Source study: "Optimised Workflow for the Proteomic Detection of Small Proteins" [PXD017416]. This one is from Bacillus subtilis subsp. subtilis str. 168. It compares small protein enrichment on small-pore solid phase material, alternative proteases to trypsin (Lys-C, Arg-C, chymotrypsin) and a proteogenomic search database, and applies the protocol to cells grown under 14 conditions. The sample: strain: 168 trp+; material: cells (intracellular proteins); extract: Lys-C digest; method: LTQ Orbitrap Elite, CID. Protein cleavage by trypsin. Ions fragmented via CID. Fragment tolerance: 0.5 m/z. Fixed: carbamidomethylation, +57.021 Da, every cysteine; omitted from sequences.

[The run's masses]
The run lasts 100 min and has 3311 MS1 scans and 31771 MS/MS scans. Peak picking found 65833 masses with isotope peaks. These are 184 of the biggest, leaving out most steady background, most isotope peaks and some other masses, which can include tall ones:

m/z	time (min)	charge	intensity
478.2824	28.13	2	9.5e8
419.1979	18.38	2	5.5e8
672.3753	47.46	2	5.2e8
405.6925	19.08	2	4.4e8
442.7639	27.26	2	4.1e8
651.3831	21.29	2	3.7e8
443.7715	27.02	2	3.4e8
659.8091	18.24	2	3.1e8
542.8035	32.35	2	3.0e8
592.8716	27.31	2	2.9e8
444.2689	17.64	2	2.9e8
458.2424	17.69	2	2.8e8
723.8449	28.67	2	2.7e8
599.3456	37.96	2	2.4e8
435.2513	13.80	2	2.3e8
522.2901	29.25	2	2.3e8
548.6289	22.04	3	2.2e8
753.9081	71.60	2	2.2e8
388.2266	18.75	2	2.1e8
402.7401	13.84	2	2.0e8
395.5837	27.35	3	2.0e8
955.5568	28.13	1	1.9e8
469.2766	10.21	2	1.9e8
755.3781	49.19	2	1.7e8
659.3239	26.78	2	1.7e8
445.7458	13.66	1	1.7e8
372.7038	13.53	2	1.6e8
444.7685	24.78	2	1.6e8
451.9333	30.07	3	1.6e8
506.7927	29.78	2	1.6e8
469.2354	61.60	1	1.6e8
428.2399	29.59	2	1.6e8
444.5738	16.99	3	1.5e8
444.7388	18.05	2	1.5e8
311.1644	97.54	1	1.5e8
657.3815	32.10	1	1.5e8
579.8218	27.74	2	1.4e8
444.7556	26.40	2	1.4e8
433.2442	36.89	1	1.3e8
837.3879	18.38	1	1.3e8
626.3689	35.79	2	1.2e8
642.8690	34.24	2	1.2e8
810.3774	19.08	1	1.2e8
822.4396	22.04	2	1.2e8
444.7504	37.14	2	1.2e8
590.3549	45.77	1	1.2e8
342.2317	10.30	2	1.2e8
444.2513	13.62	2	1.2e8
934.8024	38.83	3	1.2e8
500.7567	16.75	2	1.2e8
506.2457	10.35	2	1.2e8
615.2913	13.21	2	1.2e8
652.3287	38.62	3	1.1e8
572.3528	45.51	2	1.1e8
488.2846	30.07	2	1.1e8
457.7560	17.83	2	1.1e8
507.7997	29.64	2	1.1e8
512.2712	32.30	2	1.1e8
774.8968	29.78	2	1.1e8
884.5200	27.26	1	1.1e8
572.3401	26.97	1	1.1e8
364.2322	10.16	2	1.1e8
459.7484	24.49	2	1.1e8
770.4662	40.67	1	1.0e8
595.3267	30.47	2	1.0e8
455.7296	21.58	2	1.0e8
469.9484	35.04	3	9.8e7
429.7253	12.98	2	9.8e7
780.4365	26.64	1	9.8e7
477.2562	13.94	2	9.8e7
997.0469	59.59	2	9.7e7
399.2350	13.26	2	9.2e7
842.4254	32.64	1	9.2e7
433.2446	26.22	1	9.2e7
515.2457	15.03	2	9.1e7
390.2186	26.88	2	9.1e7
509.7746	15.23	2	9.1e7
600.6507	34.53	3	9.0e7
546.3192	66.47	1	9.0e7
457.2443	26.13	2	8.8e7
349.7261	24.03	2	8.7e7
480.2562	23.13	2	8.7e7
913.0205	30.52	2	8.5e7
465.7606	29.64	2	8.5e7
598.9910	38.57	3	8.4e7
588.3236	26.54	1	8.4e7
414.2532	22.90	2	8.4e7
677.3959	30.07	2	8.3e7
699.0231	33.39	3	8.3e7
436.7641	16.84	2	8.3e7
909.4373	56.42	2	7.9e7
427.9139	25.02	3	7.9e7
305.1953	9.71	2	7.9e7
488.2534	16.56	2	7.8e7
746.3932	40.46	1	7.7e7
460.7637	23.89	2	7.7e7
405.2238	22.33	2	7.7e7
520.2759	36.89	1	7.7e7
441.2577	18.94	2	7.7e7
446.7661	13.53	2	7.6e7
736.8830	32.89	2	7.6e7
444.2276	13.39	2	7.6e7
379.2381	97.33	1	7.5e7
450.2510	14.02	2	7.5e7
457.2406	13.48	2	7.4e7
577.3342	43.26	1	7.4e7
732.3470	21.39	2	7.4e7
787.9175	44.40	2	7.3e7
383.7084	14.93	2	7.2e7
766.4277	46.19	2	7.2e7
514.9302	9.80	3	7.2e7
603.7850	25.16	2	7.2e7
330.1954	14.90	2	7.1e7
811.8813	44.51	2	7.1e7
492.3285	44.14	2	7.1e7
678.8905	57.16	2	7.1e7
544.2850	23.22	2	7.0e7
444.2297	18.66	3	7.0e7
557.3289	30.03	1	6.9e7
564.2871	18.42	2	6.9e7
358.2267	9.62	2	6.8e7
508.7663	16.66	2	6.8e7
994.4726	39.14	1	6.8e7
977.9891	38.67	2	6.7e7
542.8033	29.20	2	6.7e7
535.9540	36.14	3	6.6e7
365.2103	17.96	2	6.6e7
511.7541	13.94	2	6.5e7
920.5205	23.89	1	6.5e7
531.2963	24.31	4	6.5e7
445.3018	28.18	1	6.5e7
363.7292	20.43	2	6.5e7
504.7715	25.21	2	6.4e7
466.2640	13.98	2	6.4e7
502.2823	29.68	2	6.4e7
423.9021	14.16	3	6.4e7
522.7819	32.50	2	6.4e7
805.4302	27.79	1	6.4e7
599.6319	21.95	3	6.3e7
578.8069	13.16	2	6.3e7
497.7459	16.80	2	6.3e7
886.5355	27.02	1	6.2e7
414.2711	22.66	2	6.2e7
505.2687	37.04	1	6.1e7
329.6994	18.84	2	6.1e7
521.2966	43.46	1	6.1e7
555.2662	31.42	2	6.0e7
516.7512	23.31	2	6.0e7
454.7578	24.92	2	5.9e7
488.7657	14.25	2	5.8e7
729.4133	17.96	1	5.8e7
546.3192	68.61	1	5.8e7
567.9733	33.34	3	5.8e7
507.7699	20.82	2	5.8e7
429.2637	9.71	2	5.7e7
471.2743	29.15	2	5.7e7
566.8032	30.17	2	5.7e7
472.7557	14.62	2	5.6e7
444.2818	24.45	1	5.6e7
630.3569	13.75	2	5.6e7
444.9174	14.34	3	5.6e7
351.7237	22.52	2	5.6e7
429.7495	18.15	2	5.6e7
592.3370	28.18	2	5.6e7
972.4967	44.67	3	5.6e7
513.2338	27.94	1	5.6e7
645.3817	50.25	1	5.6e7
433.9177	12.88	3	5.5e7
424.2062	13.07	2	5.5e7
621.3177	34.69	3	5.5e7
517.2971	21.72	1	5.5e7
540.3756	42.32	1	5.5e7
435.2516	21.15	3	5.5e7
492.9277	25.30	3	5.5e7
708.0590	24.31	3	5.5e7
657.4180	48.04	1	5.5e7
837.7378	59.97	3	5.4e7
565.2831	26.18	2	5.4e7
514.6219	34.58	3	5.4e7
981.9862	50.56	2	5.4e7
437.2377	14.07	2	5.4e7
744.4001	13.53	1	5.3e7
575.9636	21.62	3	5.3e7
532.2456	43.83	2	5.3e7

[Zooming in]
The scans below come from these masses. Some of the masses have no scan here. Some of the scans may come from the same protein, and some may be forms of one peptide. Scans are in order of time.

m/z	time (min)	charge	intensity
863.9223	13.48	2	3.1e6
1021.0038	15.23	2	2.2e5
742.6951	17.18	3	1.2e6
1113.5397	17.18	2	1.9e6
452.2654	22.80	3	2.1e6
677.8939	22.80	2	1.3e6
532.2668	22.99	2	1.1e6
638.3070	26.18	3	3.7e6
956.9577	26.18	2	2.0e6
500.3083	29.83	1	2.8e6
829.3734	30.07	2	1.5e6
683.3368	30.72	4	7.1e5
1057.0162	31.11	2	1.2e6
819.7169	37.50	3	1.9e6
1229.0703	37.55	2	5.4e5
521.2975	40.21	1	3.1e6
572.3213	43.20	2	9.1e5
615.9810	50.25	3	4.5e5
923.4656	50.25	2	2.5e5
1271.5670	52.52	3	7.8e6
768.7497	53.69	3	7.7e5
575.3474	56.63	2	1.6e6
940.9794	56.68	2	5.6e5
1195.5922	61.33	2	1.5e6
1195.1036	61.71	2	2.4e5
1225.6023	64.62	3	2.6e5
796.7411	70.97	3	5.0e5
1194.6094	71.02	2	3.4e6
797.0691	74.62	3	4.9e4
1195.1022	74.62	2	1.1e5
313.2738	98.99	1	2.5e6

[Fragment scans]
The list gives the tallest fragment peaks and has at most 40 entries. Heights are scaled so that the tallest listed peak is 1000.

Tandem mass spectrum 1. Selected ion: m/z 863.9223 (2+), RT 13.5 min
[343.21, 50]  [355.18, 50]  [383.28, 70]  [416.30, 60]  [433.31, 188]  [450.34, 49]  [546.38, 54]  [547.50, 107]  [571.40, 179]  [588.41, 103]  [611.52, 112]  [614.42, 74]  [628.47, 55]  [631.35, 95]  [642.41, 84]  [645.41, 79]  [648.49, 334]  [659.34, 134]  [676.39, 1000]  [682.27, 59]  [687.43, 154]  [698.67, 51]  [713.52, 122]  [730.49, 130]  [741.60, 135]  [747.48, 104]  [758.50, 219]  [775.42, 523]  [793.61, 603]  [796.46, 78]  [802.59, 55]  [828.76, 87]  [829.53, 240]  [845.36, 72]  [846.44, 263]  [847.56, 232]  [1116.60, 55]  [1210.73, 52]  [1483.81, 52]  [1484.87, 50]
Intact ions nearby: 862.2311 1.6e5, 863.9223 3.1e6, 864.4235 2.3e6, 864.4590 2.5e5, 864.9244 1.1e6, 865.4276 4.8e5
Ranked matches: {"NTATENAQTNAPQAAPK": 0.85}
Protein: Cell wall-binding protein YocH (yocH, O34669)
Annotation: 611.52 is y6; 614.42 is b6-NH3; 631.35 is b6; 682.27 is y7; 747.48 is y15-H2O(2+); 796.46 is y8; 1116.60 is b11; 1210.73 is y12; 1483.81 is b15; 1484.87 is b15 iso1

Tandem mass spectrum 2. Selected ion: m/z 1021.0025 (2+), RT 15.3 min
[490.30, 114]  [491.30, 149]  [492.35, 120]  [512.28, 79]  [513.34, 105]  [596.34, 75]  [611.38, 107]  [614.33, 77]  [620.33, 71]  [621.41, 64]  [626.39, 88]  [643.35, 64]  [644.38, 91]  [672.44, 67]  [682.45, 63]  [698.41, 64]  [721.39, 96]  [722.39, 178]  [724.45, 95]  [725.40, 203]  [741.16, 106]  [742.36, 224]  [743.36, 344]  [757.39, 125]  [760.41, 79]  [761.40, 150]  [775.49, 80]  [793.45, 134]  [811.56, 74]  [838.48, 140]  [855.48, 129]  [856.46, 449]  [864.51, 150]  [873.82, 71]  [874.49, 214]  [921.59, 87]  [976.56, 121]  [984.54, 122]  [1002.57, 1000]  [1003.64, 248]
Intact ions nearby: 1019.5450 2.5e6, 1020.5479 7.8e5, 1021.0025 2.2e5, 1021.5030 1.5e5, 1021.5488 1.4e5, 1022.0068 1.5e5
Ranked matches: {"ATAANTATENAQTNAPQAAPK": 0.60, "LQKDETDAVNAIYNQYR": 0.10}
Different peptides fit this precursor.
Protein: Cell wall-binding protein YocH (yocH, O34669), if the peptide is right
Annotation (first sequence): 512.28 is b6-H2O; 513.34 is b6-NH3 or y10(2+); 611.38 is y6; 682.45 is y7

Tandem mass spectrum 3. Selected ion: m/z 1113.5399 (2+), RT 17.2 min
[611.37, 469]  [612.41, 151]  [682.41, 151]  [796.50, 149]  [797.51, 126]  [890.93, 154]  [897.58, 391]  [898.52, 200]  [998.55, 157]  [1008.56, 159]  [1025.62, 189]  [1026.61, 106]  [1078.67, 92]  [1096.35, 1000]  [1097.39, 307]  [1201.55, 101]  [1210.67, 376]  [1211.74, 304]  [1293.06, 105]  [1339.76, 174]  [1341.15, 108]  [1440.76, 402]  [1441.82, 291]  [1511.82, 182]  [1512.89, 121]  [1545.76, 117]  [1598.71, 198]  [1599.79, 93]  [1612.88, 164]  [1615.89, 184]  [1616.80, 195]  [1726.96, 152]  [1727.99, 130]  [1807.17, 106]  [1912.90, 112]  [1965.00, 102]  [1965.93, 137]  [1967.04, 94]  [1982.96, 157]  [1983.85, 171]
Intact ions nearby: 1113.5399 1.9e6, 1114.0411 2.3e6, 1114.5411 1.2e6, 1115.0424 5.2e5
Relative to scan 1, this peptide measures about 499.24 Da heavier. Shared peaks include that scan's y6, y7, y8 and y12. Shifted by that mass: that scan's b11 to 1615.89 (b17 here), b15 to 1982.96 (b21 here).
Ranked matches: {"GQATAANTATENAQTNAPQAAPK": 0.99}
Protein: Cell wall-binding protein YocH (yocH, O34669)
Annotation: 611.37 is y6; 612.41 is y6 iso1; 682.41 is y7; 796.50 is y8; 897.58 is y9; 898.52 is y9 iso1; 998.55 is b11-H2O; 1008.56 is y10-NH3; 1025.62 is y10; 1026.61 is y10 iso1; 1078.67 is y11-H2O; 1201.55 is b13; 1210.67 is y12; 1211.74 is y12 iso1; 1339.76 is y13; 1440.76 is y14; 1441.82 is y14 iso1; 1511.82 is y15; 1512.89 is y15 iso1; 1598.71 is b17-NH3; 1599.79 is b17-NH3 iso1; 1612.88 is y16; 1615.89 is b17; 1616.80 is b17 iso1; 1726.96 is y17; 1727.99 is y17 iso1; 1965.00 is b21-H2O; 1965.93 is b21-NH3; 1967.04 is b21-NH3 iso1; 1982.96 is b21; 1983.85 is b21 iso1

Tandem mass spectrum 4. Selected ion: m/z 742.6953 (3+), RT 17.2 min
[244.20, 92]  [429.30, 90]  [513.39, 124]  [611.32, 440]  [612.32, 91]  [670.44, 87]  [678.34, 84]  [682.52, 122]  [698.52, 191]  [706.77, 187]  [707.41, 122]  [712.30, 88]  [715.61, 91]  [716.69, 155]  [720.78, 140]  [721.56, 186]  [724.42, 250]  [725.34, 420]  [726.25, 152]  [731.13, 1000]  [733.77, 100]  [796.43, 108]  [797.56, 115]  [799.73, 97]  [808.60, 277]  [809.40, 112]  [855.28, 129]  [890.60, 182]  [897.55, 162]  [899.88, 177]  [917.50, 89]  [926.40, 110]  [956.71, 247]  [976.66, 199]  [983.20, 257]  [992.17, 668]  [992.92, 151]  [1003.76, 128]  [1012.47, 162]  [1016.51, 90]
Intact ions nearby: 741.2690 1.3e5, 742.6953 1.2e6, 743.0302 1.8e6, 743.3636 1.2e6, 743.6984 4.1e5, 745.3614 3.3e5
Same neutral mass as scan 3, at another charge and at about the same time. The peaks in common include that scan's y6, y7, y8 and y9.
Ranked matches: {"GQATAANTATENAQTNAPQAAPK": 0.99}
Protein: Cell wall-binding protein YocH (yocH, O34669)
Annotation: 244.20 is y2; 429.30 is b5; 513.39 is y10(2+); 611.32 is y6; 612.32 is y6 iso1; 670.44 is y13(2+); 682.52 is y7; 720.78 is y14(2+); 796.43 is y8; 808.60 is b17(2+); 897.55 is y9; 899.88 is y18(2+); 956.71 is b20(2+); 983.20 is b21-H2O(2+); 992.17 is b21(2+); 1016.51 is b11

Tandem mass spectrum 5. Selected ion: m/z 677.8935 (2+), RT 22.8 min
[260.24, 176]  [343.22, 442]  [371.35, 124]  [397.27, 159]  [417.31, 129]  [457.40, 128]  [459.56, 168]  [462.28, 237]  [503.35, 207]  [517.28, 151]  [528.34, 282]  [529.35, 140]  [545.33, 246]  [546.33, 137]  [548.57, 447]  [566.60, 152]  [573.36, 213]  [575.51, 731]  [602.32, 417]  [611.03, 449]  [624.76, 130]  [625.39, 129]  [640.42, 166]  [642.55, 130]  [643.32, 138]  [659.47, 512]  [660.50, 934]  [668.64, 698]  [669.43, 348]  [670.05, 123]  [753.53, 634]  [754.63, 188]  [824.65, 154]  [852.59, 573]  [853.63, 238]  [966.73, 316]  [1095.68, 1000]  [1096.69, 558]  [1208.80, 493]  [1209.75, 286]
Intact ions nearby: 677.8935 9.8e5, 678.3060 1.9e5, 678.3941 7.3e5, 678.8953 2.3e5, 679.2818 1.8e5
Ranked matches: {"GQRVQAIVNELK": 0.99}
Protein: Transcription termination/antitermination protein NusA (nusA, P32727)
Annotation: 260.24 is y2; 371.35 is y3-H2O; 503.35 is y4; 548.57 is b10(2+); 602.32 is y5; 640.42 is b6; 668.64 is prec-H2O(2+); 753.53 is b7; 754.63 is b7 iso1; 852.59 is b8; 853.63 is b8 iso1; 966.73 is b9; 1095.68 is b10; 1096.69 is b10 iso1; 1208.80 is b11; 1209.75 is b11 iso1

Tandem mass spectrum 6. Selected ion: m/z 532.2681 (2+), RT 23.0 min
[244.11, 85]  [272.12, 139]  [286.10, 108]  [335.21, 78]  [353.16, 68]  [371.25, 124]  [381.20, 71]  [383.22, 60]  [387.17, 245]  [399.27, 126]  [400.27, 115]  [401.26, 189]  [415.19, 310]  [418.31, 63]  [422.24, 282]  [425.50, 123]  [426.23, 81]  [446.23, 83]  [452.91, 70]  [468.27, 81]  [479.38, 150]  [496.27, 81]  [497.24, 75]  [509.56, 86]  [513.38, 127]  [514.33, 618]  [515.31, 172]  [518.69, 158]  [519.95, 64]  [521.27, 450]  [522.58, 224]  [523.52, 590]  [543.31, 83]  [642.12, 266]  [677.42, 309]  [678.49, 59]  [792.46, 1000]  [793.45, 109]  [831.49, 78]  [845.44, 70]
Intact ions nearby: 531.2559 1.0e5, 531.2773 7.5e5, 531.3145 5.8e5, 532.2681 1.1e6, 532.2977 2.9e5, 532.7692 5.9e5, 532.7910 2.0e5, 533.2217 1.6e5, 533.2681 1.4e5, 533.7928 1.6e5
Ranked matches: {"DGVDGVVSSTK": 0.99}
Protein: Aminopeptidase AmpS (ampS, P39762)
Annotation: 244.11 is a3; 272.12 is b3; 335.21 is y3; 387.17 is b4; 422.24 is y4; 426.23 is b5-H2O; 446.23 is y9(2+); 521.27 is y5; 523.52 is prec-H2O(2+); 543.31 is b6; 677.42 is y7; 678.49 is y7 iso1; 792.46 is y8; 793.45 is y8 iso1

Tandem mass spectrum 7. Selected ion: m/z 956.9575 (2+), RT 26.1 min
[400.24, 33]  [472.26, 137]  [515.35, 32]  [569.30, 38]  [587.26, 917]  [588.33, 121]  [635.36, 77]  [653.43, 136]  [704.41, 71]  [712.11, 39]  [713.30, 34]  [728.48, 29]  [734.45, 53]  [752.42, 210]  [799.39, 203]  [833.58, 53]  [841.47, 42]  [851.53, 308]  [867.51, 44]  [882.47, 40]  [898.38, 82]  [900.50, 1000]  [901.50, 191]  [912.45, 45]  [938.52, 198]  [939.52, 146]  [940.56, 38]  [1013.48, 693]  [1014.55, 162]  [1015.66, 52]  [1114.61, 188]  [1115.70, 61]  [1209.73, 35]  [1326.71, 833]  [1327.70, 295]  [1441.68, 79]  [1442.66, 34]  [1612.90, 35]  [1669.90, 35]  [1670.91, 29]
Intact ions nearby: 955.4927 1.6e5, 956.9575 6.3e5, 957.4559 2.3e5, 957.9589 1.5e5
Ranked matches: {"VRTDDPDVDPVGSCVGPK": 0.99}
Protein: Transcription termination/antitermination protein NusA (nusA, P32727)
Annotation: 400.24 is y4; 472.26 is b4; 569.30 is b5-H2O; 587.26 is b5; 588.33 is b5 iso1; 704.41 is y7; 799.39 is b7; 882.47 is y9-H2O; 898.38 is b8; 900.50 is y9; 901.50 is y9 iso1; 1013.48 is b9; 1014.55 is b9 iso1; 1114.61 is y11; 1115.70 is y11 iso1; 1209.73 is b11; 1326.71 is y13; 1327.70 is y13 iso1; 1441.68 is y14; 1442.66 is y14 iso1; 1612.90 is b15; 1669.90 is b16; 1670.91 is b16 iso1

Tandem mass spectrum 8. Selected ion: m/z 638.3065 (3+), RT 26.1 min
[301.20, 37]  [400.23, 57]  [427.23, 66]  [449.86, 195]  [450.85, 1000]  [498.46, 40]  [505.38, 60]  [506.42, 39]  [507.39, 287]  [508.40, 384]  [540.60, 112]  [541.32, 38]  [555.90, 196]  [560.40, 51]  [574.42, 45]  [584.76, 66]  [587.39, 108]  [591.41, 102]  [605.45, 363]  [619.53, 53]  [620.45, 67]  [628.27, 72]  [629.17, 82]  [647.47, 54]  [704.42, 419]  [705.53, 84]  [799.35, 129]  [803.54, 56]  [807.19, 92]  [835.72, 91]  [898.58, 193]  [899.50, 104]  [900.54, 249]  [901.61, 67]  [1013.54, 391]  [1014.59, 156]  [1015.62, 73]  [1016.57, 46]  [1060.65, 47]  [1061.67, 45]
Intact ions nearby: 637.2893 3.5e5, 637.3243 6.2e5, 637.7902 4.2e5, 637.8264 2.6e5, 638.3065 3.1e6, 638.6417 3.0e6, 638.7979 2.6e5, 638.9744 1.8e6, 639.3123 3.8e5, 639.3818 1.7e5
The same neutral mass as scan 7, at another charge and at about the same time. Shared peaks include scan 7's b5, b7, b8, b9, y7 and y9.
Ranked matches: {"VRTDDPDVDPVGSCVGPK": 0.99}
Protein: Transcription termination/antitermination protein NusA (nusA, P32727)
Annotation: 301.20 is y3; 449.86 is b8(2+); 450.85 is y9(2+); 498.46 is b9-H2O(2+); 507.39 is b9(2+); 508.40 is y10(2+); 555.90 is b10(2+); 560.40 is y5; 587.39 is b5; 605.45 is b11(2+); 647.47 is y6; 704.42 is y7; 705.53 is y7 iso1; 799.35 is b7; 803.54 is y8; 807.19 is b15(2+); 835.72 is b16(2+); 898.58 is b8; 899.50 is b8 iso1; 900.54 is y9; 901.61 is y9 iso1; 1013.54 is b9; 1014.59 is b9 iso1

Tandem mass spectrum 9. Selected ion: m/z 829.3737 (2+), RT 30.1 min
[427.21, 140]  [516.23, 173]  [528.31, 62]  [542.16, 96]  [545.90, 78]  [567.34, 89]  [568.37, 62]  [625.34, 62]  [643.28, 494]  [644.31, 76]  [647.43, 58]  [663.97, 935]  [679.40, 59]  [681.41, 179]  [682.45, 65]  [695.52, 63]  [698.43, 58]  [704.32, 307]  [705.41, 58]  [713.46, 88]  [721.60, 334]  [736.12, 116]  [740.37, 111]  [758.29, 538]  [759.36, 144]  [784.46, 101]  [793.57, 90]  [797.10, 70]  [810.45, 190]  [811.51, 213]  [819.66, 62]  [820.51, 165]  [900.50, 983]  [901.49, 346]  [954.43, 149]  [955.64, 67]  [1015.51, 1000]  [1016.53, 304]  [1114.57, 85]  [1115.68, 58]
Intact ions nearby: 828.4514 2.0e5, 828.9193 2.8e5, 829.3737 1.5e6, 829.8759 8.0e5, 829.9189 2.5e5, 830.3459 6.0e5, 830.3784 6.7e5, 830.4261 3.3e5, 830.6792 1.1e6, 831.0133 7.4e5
Compared with scan 8, the neutral mass is about 255.16 Da lighter. Shared peaks include that scan's y6, y7 and y9. Moved by the same mass: that scan's b8 to 643.28 (b6 here), b9 to 758.29 (b7 here).
Ranked matches: {"TDDPDVDPVGSCVGPK": 0.90}
Protein: Transcription termination/antitermination protein NusA (nusA, P32727)
Annotation: 516.23 is a5; 625.34 is b6-H2O; 643.28 is b6; 644.31 is b6 iso1; 647.43 is y6; 663.97 is y13(2+); 704.32 is y7; 705.41 is y7 iso1; 721.60 is y14(2+); 740.37 is b7-H2O; 758.29 is b7; 759.36 is b7 iso1; 820.51 is prec-H2O(2+); 900.50 is y9; 901.49 is y9 iso1; 954.43 is b9; 1015.51 is y10; 1016.53 is y10 iso1; 1114.57 is y11; 1115.68 is y11 iso1

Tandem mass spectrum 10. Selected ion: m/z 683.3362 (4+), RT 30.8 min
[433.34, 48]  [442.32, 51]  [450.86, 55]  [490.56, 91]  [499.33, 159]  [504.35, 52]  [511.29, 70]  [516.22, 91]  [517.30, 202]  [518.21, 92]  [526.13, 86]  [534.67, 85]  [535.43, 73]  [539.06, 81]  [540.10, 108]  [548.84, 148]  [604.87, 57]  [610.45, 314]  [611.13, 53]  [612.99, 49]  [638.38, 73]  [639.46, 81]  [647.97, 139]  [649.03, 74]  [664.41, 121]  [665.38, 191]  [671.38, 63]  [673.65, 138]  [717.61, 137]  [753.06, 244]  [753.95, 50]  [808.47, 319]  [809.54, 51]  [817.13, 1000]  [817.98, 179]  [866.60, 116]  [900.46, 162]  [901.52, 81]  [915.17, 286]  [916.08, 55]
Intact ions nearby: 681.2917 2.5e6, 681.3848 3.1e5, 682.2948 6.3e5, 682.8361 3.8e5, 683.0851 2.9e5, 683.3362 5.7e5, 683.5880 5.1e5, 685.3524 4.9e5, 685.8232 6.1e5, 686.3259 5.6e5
Ranked matches: {"ATRVNEDNPVQAWINHDQNLHEK at M+2": 0.85}
Protein: Aminopeptidase AmpS (ampS, P39762)
Annotation: 450.86 is b8(2+); 499.33 is b9(2+); 526.13 is y4; 548.84 is b10(2+); 610.45 is y15(3+); 612.99 is b11(2+); 639.46 is b12-H2O(2+); 671.38 is b6; 717.61 is y11(2+); 753.06 is y12(2+); 817.13 is y13(2+); 866.60 is y14(2+); 900.46 is b8; 901.52 is b8 iso1

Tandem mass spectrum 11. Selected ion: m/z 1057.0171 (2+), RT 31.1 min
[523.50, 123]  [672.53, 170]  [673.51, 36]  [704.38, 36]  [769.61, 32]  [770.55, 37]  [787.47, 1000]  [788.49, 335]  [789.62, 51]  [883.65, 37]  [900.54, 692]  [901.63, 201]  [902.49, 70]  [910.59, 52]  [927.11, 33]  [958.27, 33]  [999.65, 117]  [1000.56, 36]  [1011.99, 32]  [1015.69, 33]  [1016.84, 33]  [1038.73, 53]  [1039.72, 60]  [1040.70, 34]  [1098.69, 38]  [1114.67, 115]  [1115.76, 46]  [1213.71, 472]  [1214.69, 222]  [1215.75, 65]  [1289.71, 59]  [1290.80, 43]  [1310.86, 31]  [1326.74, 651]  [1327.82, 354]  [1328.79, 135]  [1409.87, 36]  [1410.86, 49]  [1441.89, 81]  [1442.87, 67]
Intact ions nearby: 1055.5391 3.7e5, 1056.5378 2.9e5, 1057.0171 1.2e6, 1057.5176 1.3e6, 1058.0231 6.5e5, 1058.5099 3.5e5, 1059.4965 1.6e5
Against scan 7, the neutral mass is about 200.12 Da heavier. The peaks in common include scan 7's y7, y9, y11, y13 and y14. Shifted by that mass: that scan's b4 to 672.53 (b6 here), b5 to 787.47 (b7 here), b7 to 999.65 (b9 here), b8 to 1098.69 (b10 here), b9 to 1213.71 (b11 here).
Ranked matches: {"ISVRTDDPDVDPVGSCVGPK": 0.90}
Protein: Transcription termination/antitermination protein NusA (nusA, P32727)
Annotation: 672.53 is b6; 673.51 is b6 iso1; 704.38 is y7; 769.61 is b7-H2O; 770.55 is b7-NH3; 787.47 is b7; 788.49 is b7 iso1; 883.65 is y9-NH3; 900.54 is y9; 901.63 is y9 iso1; 999.65 is b9; 1015.69 is y10; 1098.69 is b10; 1114.67 is y11; 1115.76 is y11 iso1; 1213.71 is b11; 1214.69 is b11 iso1; 1310.86 is b12; 1326.74 is y13; 1327.82 is y13 iso1; 1409.87 is b13; 1441.89 is y14; 1442.87 is y14 iso1

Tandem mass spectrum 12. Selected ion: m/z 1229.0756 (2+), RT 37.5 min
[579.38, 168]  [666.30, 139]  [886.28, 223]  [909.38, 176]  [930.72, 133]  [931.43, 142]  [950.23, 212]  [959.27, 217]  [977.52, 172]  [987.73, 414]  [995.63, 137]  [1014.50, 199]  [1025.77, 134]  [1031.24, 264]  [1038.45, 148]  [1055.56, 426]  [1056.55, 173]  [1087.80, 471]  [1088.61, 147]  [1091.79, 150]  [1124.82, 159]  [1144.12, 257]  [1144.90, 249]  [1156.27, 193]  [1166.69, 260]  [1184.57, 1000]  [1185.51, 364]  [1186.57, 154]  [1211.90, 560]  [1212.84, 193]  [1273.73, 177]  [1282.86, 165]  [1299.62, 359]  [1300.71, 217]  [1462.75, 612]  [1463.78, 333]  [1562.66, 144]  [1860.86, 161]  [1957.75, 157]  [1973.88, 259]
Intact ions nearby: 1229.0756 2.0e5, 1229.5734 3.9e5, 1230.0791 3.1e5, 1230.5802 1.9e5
Ranked matches: {"GIILSGGPNSVYDENSFRCDEK": 0.99}
Protein: GMP synthase [glutamine-hydrolyzing] (guaA, P29727)
Annotation: 930.72 is y15(2+); 959.27 is y16(2+); 977.52 is b11-H2O; 987.73 is y17(2+); 995.63 is b11; 1031.24 is y18(2+); 1038.45 is y8-NH3; 1055.56 is y8; 1056.55 is y8 iso1; 1087.80 is y19(2+); 1091.79 is b20(2+); 1144.12 is y20(2+); 1156.27 is b21(2+); 1184.57 is y9; 1185.51 is y9 iso1; 1273.73 is b13; 1299.62 is y10; 1300.71 is y10 iso1; 1462.75 is y11; 1463.78 is y11 iso1; 1973.88 is y17

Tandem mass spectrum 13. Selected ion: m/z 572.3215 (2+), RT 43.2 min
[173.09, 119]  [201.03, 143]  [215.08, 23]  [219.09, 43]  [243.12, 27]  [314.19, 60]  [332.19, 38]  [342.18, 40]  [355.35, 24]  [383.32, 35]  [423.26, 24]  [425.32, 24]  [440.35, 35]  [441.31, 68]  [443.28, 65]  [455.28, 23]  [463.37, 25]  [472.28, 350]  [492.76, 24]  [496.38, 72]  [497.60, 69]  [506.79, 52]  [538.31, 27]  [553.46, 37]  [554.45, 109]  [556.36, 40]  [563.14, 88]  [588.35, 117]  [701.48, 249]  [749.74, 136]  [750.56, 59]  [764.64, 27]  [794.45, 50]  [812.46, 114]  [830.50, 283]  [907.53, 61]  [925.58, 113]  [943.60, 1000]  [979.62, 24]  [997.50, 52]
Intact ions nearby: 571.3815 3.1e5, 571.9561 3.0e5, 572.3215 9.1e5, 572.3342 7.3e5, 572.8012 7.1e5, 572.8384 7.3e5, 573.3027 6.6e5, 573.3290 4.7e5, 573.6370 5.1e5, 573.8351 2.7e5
Ranked matches: {"AEIEEIRGVK": 0.85}
Protein: Segregation and condensation protein B (scpB, P35155)
Annotation: 173.09 is a2; 201.03 is b2; 314.19 is b3; 425.32 is b4-H2O; 441.31 is y4-H2O; 443.28 is b4; 472.28 is y8(2+); 554.45 is y5-H2O or b5-H2O; 563.14 is prec-H2O(2+); 701.48 is y6; 812.46 is y7-H2O; 830.50 is y7; 925.58 is y8-H2O; 943.60 is y8; 979.62 is b9-H2O; 997.50 is b9

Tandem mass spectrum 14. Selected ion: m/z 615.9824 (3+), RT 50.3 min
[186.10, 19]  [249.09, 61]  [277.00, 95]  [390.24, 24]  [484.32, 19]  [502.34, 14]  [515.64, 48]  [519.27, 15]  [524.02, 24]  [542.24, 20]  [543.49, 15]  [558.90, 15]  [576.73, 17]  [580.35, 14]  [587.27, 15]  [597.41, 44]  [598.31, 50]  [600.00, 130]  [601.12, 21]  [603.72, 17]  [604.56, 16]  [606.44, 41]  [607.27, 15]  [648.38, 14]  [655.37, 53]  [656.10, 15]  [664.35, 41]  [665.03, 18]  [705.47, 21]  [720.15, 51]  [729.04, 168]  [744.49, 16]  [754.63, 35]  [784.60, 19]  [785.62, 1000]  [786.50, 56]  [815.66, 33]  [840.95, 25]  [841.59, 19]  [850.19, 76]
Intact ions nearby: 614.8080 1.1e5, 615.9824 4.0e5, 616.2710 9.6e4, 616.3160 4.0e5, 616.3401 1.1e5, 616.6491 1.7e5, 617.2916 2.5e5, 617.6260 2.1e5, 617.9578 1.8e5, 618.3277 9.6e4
Ranked matches: {"FELEEPSLHDIFIEK": 0.99}
Protein: Uncharacterized ABC transporter ATP-binding protein YhaQ (yhaQ, C0SPB4)
Annotation: 249.09 is a2; 277.00 is b2; 390.24 is b3; 524.02 is y13(3+); 600.00 is y10(2+); 655.37 is y11-H2O(2+); 664.35 is y11(2+); 729.04 is y12(2+); 785.62 is y13(2+); 840.95 is y14-H2O(2+)

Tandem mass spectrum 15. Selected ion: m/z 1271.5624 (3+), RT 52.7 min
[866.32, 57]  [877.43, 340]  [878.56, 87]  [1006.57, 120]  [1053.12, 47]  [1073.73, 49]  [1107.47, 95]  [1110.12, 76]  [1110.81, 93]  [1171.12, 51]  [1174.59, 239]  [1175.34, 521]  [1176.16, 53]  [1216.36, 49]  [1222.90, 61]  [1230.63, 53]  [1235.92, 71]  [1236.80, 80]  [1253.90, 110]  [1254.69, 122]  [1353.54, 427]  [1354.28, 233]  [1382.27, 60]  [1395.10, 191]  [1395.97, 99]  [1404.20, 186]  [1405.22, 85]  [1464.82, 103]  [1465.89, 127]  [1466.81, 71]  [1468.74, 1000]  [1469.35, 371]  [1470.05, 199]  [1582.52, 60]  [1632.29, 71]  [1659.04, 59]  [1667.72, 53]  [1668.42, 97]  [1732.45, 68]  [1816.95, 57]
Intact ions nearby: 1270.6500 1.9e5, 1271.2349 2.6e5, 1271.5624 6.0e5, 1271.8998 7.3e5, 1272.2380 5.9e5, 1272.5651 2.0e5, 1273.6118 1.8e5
Ranked matches: no peptide assigned

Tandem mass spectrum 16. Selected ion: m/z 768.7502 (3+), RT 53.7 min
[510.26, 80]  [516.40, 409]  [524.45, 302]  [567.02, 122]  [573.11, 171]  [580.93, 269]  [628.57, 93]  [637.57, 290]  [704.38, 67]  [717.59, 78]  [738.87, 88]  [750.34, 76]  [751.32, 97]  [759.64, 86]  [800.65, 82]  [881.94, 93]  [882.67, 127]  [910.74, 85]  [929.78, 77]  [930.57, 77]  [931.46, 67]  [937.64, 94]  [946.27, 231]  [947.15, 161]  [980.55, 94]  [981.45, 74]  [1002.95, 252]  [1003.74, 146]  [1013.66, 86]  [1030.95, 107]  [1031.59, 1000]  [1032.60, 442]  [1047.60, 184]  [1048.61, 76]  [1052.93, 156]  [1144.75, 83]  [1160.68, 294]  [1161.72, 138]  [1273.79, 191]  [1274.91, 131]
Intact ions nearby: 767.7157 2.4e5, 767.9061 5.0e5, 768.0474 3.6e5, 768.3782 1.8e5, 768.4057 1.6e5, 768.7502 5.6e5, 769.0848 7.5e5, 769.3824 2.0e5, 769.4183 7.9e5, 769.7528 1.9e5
Ranked matches: {"VTVIEYADRILPTEDLEISK": 0.90}
Protein: Dihydrolipoyl dehydrogenase (bfmBC, P54533)
Annotation: 516.40 is y9(2+); 524.45 is b9(2+) or b5-H2O; 573.11 is y10(2+); 580.93 is b10(2+); 628.57 is b11-H2O(2+); 637.57 is b11(2+); 704.38 is y6; 800.65 is y14(2+); 881.94 is y15(2+); 937.64 is y16-H2O(2+); 1002.95 is y17(2+); 1031.59 is y9; 1032.60 is y9 iso1; 1047.60 is b9; 1048.61 is b9 iso1; 1052.93 is y18(2+); 1144.75 is y10; 1160.68 is b10; 1161.72 is b10 iso1; 1273.79 is b11; 1274.91 is b11 iso1

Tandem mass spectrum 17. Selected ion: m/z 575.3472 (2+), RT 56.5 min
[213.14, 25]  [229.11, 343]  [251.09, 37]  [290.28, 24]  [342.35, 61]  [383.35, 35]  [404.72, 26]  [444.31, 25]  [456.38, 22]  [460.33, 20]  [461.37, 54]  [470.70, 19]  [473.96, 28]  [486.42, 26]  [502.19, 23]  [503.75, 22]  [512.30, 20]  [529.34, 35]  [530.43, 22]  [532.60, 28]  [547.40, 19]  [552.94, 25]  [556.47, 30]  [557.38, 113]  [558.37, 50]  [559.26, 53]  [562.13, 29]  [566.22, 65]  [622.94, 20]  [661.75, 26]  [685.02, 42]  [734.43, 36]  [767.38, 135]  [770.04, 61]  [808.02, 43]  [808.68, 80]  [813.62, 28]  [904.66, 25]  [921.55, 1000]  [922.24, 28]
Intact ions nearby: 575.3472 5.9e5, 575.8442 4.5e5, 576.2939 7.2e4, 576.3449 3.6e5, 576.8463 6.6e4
Ranked matches: {"VIAVDPNVIPL": 0.75}
Protein: Cell wall-binding protein YocH (yocH, O34669) (or a close relative), if the peptide is right
Annotation: 213.14 is b2; 229.11 is y2; 342.35 is y3; 383.35 is b4; 767.38 is y7; 904.66 is b9-NH3; 921.55 is b9

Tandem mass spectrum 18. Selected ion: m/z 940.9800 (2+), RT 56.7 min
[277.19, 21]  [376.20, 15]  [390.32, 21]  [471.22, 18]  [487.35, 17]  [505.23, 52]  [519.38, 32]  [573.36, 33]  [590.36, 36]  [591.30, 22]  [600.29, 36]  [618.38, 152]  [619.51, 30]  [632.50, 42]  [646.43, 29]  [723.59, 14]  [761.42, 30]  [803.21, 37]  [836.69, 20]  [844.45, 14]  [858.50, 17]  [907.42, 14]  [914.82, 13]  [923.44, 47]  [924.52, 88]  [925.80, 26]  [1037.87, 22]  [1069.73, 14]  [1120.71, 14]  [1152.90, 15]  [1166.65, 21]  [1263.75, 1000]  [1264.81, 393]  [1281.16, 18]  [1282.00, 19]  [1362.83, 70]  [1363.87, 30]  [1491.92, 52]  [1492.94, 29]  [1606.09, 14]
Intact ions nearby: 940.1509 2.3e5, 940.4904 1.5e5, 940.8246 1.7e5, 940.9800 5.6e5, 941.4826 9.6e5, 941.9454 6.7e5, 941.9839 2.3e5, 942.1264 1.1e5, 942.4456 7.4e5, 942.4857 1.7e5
Ranked matches: {"FEIEVPEIYDGTVELK": 0.99}
Protein: Transcription termination/antitermination protein NusA (nusA, P32727)
Annotation: 277.19 is b2; 390.32 is b3; 519.38 is b4; 590.36 is a5; 600.29 is b5-H2O; 618.38 is b5; 619.51 is b5 iso1; 632.50 is y11(2+); 646.43 is y6; 761.42 is y7; 803.21 is y14(2+); 924.52 is y8; 1120.71 is b9; 1166.65 is y10; 1263.75 is y11; 1264.81 is y11 iso1; 1362.83 is y12; 1363.87 is y12 iso1; 1491.92 is y13

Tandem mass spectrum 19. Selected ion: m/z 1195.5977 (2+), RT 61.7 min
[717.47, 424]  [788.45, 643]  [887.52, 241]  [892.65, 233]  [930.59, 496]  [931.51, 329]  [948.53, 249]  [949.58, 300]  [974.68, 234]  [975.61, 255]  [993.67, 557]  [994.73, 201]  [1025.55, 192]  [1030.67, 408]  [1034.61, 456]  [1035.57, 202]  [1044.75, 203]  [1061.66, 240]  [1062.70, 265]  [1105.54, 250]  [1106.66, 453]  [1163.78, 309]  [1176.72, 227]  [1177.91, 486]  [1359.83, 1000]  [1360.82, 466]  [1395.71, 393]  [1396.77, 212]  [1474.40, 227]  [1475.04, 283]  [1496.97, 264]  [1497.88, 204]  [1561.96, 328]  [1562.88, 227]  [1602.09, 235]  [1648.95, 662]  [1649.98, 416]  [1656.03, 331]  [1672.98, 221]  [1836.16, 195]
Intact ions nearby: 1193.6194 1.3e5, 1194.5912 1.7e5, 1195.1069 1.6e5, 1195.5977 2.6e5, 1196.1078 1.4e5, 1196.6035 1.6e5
Ranked matches: {"IDIVNWSSDPVEFVAN(+0.98)ALSPSK at M+1": 0.90}
Protein: Transcription termination/antitermination protein NusA (nusA, P32727)
Annotation: 717.47 is y7; 788.45 is y8; 887.52 is y9; 1030.67 is b9; 1034.61 is y10; 1035.57 is y10 iso1; 1163.78 is y11; 1359.83 is y13; 1360.82 is y13 iso1; 1475.04 is y14; 1561.96 is y15; 1562.88 is y15 iso1; 1602.09 is b14; 1648.95 is y16; 1649.98 is y16 iso1; 1672.98 is b15

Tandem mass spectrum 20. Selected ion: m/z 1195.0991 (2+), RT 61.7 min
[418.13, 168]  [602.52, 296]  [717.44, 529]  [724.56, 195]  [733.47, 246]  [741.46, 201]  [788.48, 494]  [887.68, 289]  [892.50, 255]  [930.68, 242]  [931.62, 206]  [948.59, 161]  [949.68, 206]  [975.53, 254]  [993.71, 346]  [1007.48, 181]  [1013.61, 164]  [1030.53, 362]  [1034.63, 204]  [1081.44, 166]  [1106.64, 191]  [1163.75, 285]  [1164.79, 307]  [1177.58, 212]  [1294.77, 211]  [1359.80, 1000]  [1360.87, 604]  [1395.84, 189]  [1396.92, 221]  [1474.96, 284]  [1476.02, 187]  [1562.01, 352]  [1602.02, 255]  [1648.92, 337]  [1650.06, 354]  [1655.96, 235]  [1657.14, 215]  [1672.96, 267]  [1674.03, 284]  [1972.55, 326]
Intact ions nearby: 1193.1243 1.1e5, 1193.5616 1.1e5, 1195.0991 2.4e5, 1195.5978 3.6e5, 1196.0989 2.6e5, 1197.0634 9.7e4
Ranked matches: {"IDIVNWSSDPVEFVAN(+0.98)ALSPSK": 0.95}
Protein: Transcription termination/antitermination protein NusA (nusA, P32727)
Annotation: 418.13 is y4; 602.52 is y6; 717.44 is y7; 724.56 is b6-NH3; 741.46 is b6; 788.48 is y8; 887.68 is y9; 1013.61 is b9-NH3; 1030.53 is b9; 1034.63 is y10; 1081.44 is y20(2+); 1163.75 is y11; 1359.80 is y13; 1360.87 is y13 iso1; 1474.96 is y14; 1476.02 is y14 iso1; 1562.01 is y15; 1602.02 is b14; 1648.92 is y16; 1650.06 is y16 iso1; 1655.96 is b15-NH3; 1657.14 is b15-NH3 iso1; 1672.96 is b15; 1674.03 is b15 iso1

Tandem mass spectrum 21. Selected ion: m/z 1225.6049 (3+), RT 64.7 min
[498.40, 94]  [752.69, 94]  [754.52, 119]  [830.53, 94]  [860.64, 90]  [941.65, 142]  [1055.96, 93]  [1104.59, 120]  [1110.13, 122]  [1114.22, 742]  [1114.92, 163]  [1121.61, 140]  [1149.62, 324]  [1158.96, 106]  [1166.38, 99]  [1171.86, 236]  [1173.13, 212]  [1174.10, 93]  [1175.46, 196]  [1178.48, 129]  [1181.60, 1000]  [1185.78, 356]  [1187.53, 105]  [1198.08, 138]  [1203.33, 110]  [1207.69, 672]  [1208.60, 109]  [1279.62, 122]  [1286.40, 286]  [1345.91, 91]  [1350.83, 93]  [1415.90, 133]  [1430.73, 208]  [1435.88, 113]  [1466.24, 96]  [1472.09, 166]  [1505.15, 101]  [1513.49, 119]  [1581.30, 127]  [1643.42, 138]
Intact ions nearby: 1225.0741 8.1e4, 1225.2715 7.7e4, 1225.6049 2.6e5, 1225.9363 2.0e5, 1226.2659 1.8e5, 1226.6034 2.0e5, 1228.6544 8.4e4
Ranked matches: {"EEMTEILEEATTAPSSVNAQPWRFLVIDSPEGK": 0.90}
Protein: Putative NAD(P)H nitroreductase YdgI (ydgI, P96707)
Annotation: 860.64 is b16(2+); 1104.59 is y10 or b9; 1114.22 is y20(2+); 1114.92 is b21(2+); 1149.62 is y21(2+); 1175.46 is b10; 1207.69 is b22(2+); 1286.40 is y24(2+) or b23(2+); 1350.83 is y25(2+) or b24-H2O(2+); 1430.73 is b13-H2O; 1472.09 is y27(2+); 1513.49 is b27-H2O(2+); 1643.42 is y30(2+)

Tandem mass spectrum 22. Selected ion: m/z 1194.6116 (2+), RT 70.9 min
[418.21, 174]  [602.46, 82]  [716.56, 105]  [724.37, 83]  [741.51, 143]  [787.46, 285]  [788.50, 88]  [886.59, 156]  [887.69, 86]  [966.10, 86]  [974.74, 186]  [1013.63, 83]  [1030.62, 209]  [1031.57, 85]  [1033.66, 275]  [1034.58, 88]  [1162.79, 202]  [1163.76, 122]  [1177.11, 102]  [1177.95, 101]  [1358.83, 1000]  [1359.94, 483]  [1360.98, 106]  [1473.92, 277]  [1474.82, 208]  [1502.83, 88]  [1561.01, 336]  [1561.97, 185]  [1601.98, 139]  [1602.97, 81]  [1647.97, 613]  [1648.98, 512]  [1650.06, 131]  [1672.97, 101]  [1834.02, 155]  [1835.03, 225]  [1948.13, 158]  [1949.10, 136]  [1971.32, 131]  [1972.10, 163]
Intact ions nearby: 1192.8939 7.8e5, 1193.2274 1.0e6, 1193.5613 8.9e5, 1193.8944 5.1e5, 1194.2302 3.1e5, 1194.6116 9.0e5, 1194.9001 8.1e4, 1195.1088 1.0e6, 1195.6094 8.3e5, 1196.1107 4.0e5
Against scan 20, this peptide measures about 0.97 Da lighter. Shared peaks include scan 20's b6, b9, b14, b15, y4 and y6.
Ranked matches: {"IDIVNWSSDPVEFVANALSPSK": 0.99}
Protein: Transcription termination/antitermination protein NusA (nusA, P32727)
Annotation: 418.21 is y4; 602.46 is y6; 716.56 is y7; 724.37 is b6-NH3; 741.51 is b6; 787.46 is y8; 788.50 is y8 iso1; 886.59 is y9; 887.69 is y9 iso1; 974.74 is y18(2+); 1013.63 is b9-NH3; 1030.62 is b9; 1031.57 is b9 iso1; 1033.66 is y10; 1034.58 is y10 iso1; 1162.79 is y11; 1163.76 is y11 iso1; 1358.83 is y13; 1359.94 is y13 iso1; 1473.92 is y14; 1474.82 is y14 iso1; 1502.83 is b13; 1561.01 is y15; 1561.97 is y15 iso1; 1601.98 is b14; 1602.97 is b14 iso1; 1647.97 is y16; 1648.98 is y16 iso1; 1672.97 is b15; 1834.02 is y17; 1948.13 is y18; 1949.10 is y18 iso1

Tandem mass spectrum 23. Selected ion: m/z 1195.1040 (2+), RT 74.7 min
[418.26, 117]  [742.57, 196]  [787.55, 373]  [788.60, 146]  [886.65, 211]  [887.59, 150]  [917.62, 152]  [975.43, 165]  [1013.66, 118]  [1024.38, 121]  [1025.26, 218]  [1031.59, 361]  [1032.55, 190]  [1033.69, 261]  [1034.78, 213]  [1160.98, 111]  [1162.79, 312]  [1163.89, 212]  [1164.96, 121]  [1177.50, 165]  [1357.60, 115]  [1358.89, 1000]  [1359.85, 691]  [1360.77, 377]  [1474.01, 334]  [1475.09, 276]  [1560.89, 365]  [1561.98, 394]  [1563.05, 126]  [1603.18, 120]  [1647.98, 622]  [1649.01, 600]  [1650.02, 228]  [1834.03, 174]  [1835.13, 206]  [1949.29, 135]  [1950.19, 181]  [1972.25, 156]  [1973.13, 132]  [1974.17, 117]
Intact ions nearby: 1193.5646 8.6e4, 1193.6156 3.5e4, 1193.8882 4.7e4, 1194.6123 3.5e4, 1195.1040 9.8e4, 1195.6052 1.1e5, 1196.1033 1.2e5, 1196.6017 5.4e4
Against scan 22, this peptide measures about 0.98 Da heavier. Recurring here: scan 22's y9, y10, y11, y13, y14, y15, y16 and y17.
Ranked matches: {"IDIVN(+0.98)WSSDPVEFVANALSPSK": 0.95}
Protein: Transcription termination/antitermination protein NusA (nusA, P32727)
Annotation: 418.26 is y4; 742.57 is b6; 787.55 is y8; 788.60 is y8 iso1; 886.65 is y9; 887.59 is y9 iso1; 917.62 is y17(2+); 975.43 is y18(2+); 1013.66 is b9-H2O; 1031.59 is b9; 1032.55 is b9 iso1; 1033.69 is y10; 1034.78 is y10 iso1; 1162.79 is y11; 1163.89 is y11 iso1; 1358.89 is y13; 1359.85 is y13 iso1; 1474.01 is y14; 1475.09 is y14 iso1; 1560.89 is y15; 1561.98 is y15 iso1; 1647.98 is y16; 1649.01 is y16 iso1; 1834.03 is y17; 1835.13 is y17 iso1; 1972.25 is b18; 1973.13 is b18 iso1

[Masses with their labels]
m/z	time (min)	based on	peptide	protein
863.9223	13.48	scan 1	NTATENAQTNAPQAAPK	yocH
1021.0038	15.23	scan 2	ATAANTATENAQTNAPQAAPK (uncertain)	yocH, if the peptide is right
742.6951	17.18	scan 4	GQATAANTATENAQTNAPQAAPK	yocH
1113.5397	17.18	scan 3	GQATAANTATENAQTNAPQAAPK	yocH
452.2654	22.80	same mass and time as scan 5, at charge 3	GQRVQAIVNELK	nusA
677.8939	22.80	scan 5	GQRVQAIVNELK	nusA
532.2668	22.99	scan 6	DGVDGVVSSTK	ampS
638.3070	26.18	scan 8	VRTDDPDVDPVGSCVGPK	nusA
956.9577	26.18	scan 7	VRTDDPDVDPVGSCVGPK	nusA
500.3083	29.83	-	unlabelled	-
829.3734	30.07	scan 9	TDDPDVDPVGSCVGPK	nusA
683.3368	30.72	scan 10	ATRVNEDNPVQAWINHDQNLHEK at M+2	ampS
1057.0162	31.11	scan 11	ISVRTDDPDVDPVGSCVGPK	nusA
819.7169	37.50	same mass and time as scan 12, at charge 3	GIILSGGPNSVYDENSFRCDEK	guaA
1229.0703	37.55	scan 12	GIILSGGPNSVYDENSFRCDEK	guaA
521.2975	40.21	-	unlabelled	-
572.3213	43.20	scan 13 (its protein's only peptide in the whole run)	AEIEEIRGVK	scpB (rests on one peptide)
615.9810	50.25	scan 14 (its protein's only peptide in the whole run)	FELEEPSLHDIFIEK	yhaQ (rests on one peptide)
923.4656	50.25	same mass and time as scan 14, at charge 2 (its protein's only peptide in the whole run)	FELEEPSLHDIFIEK	yhaQ (rests on one peptide)
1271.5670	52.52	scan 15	unlabelled	-
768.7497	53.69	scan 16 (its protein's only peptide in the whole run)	VTVIEYADRILPTEDLEISK	bfmBC (rests on one peptide)
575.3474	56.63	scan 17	VIAVDPNVIPL (uncertain)	yocH (or a close relative), if the peptide is right
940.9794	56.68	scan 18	FEIEVPEIYDGTVELK	nusA
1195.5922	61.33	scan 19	IDIVNWSSDPVEFVAN(+0.98)ALSPSK at M+1	nusA
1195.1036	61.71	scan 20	IDIVNWSSDPVEFVAN(+0.98)ALSPSK	nusA
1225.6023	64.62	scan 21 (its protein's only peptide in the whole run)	EEMTEILEEATTAPSSVNAQPWRFLVIDSPEGK	ydgI (rests on one peptide)
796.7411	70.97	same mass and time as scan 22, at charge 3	IDIVNWSSDPVEFVANALSPSK	nusA
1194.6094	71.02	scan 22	IDIVNWSSDPVEFVANALSPSK	nusA
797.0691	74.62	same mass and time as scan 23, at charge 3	IDIVN(+0.98)WSSDPVEFVANALSPSK	nusA
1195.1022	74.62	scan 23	IDIVN(+0.98)WSSDPVEFVANALSPSK	nusA
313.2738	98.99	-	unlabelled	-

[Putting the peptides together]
- Scans 1, 3 and 4: 2 peptides of Cell wall-binding protein YocH (yocH, O34669). These scans cover residues 123-145 of its 287 residues. Scans 2 and 17 may belong here too.
- Scans 5, 7, 8, 9, 11, 18, 19, 20, 22 and 23: 6 peptides of Transcription termination/antitermination protein NusA (nusA, P32727). These scans cover residues 208-223, 235-266 and 270-291 of its 371 residues.
- Scans 6 and 10: 2 peptides of Aminopeptidase AmpS (ampS, P39762). These scans cover residues 176-198 and 258-268 of its 410 residues.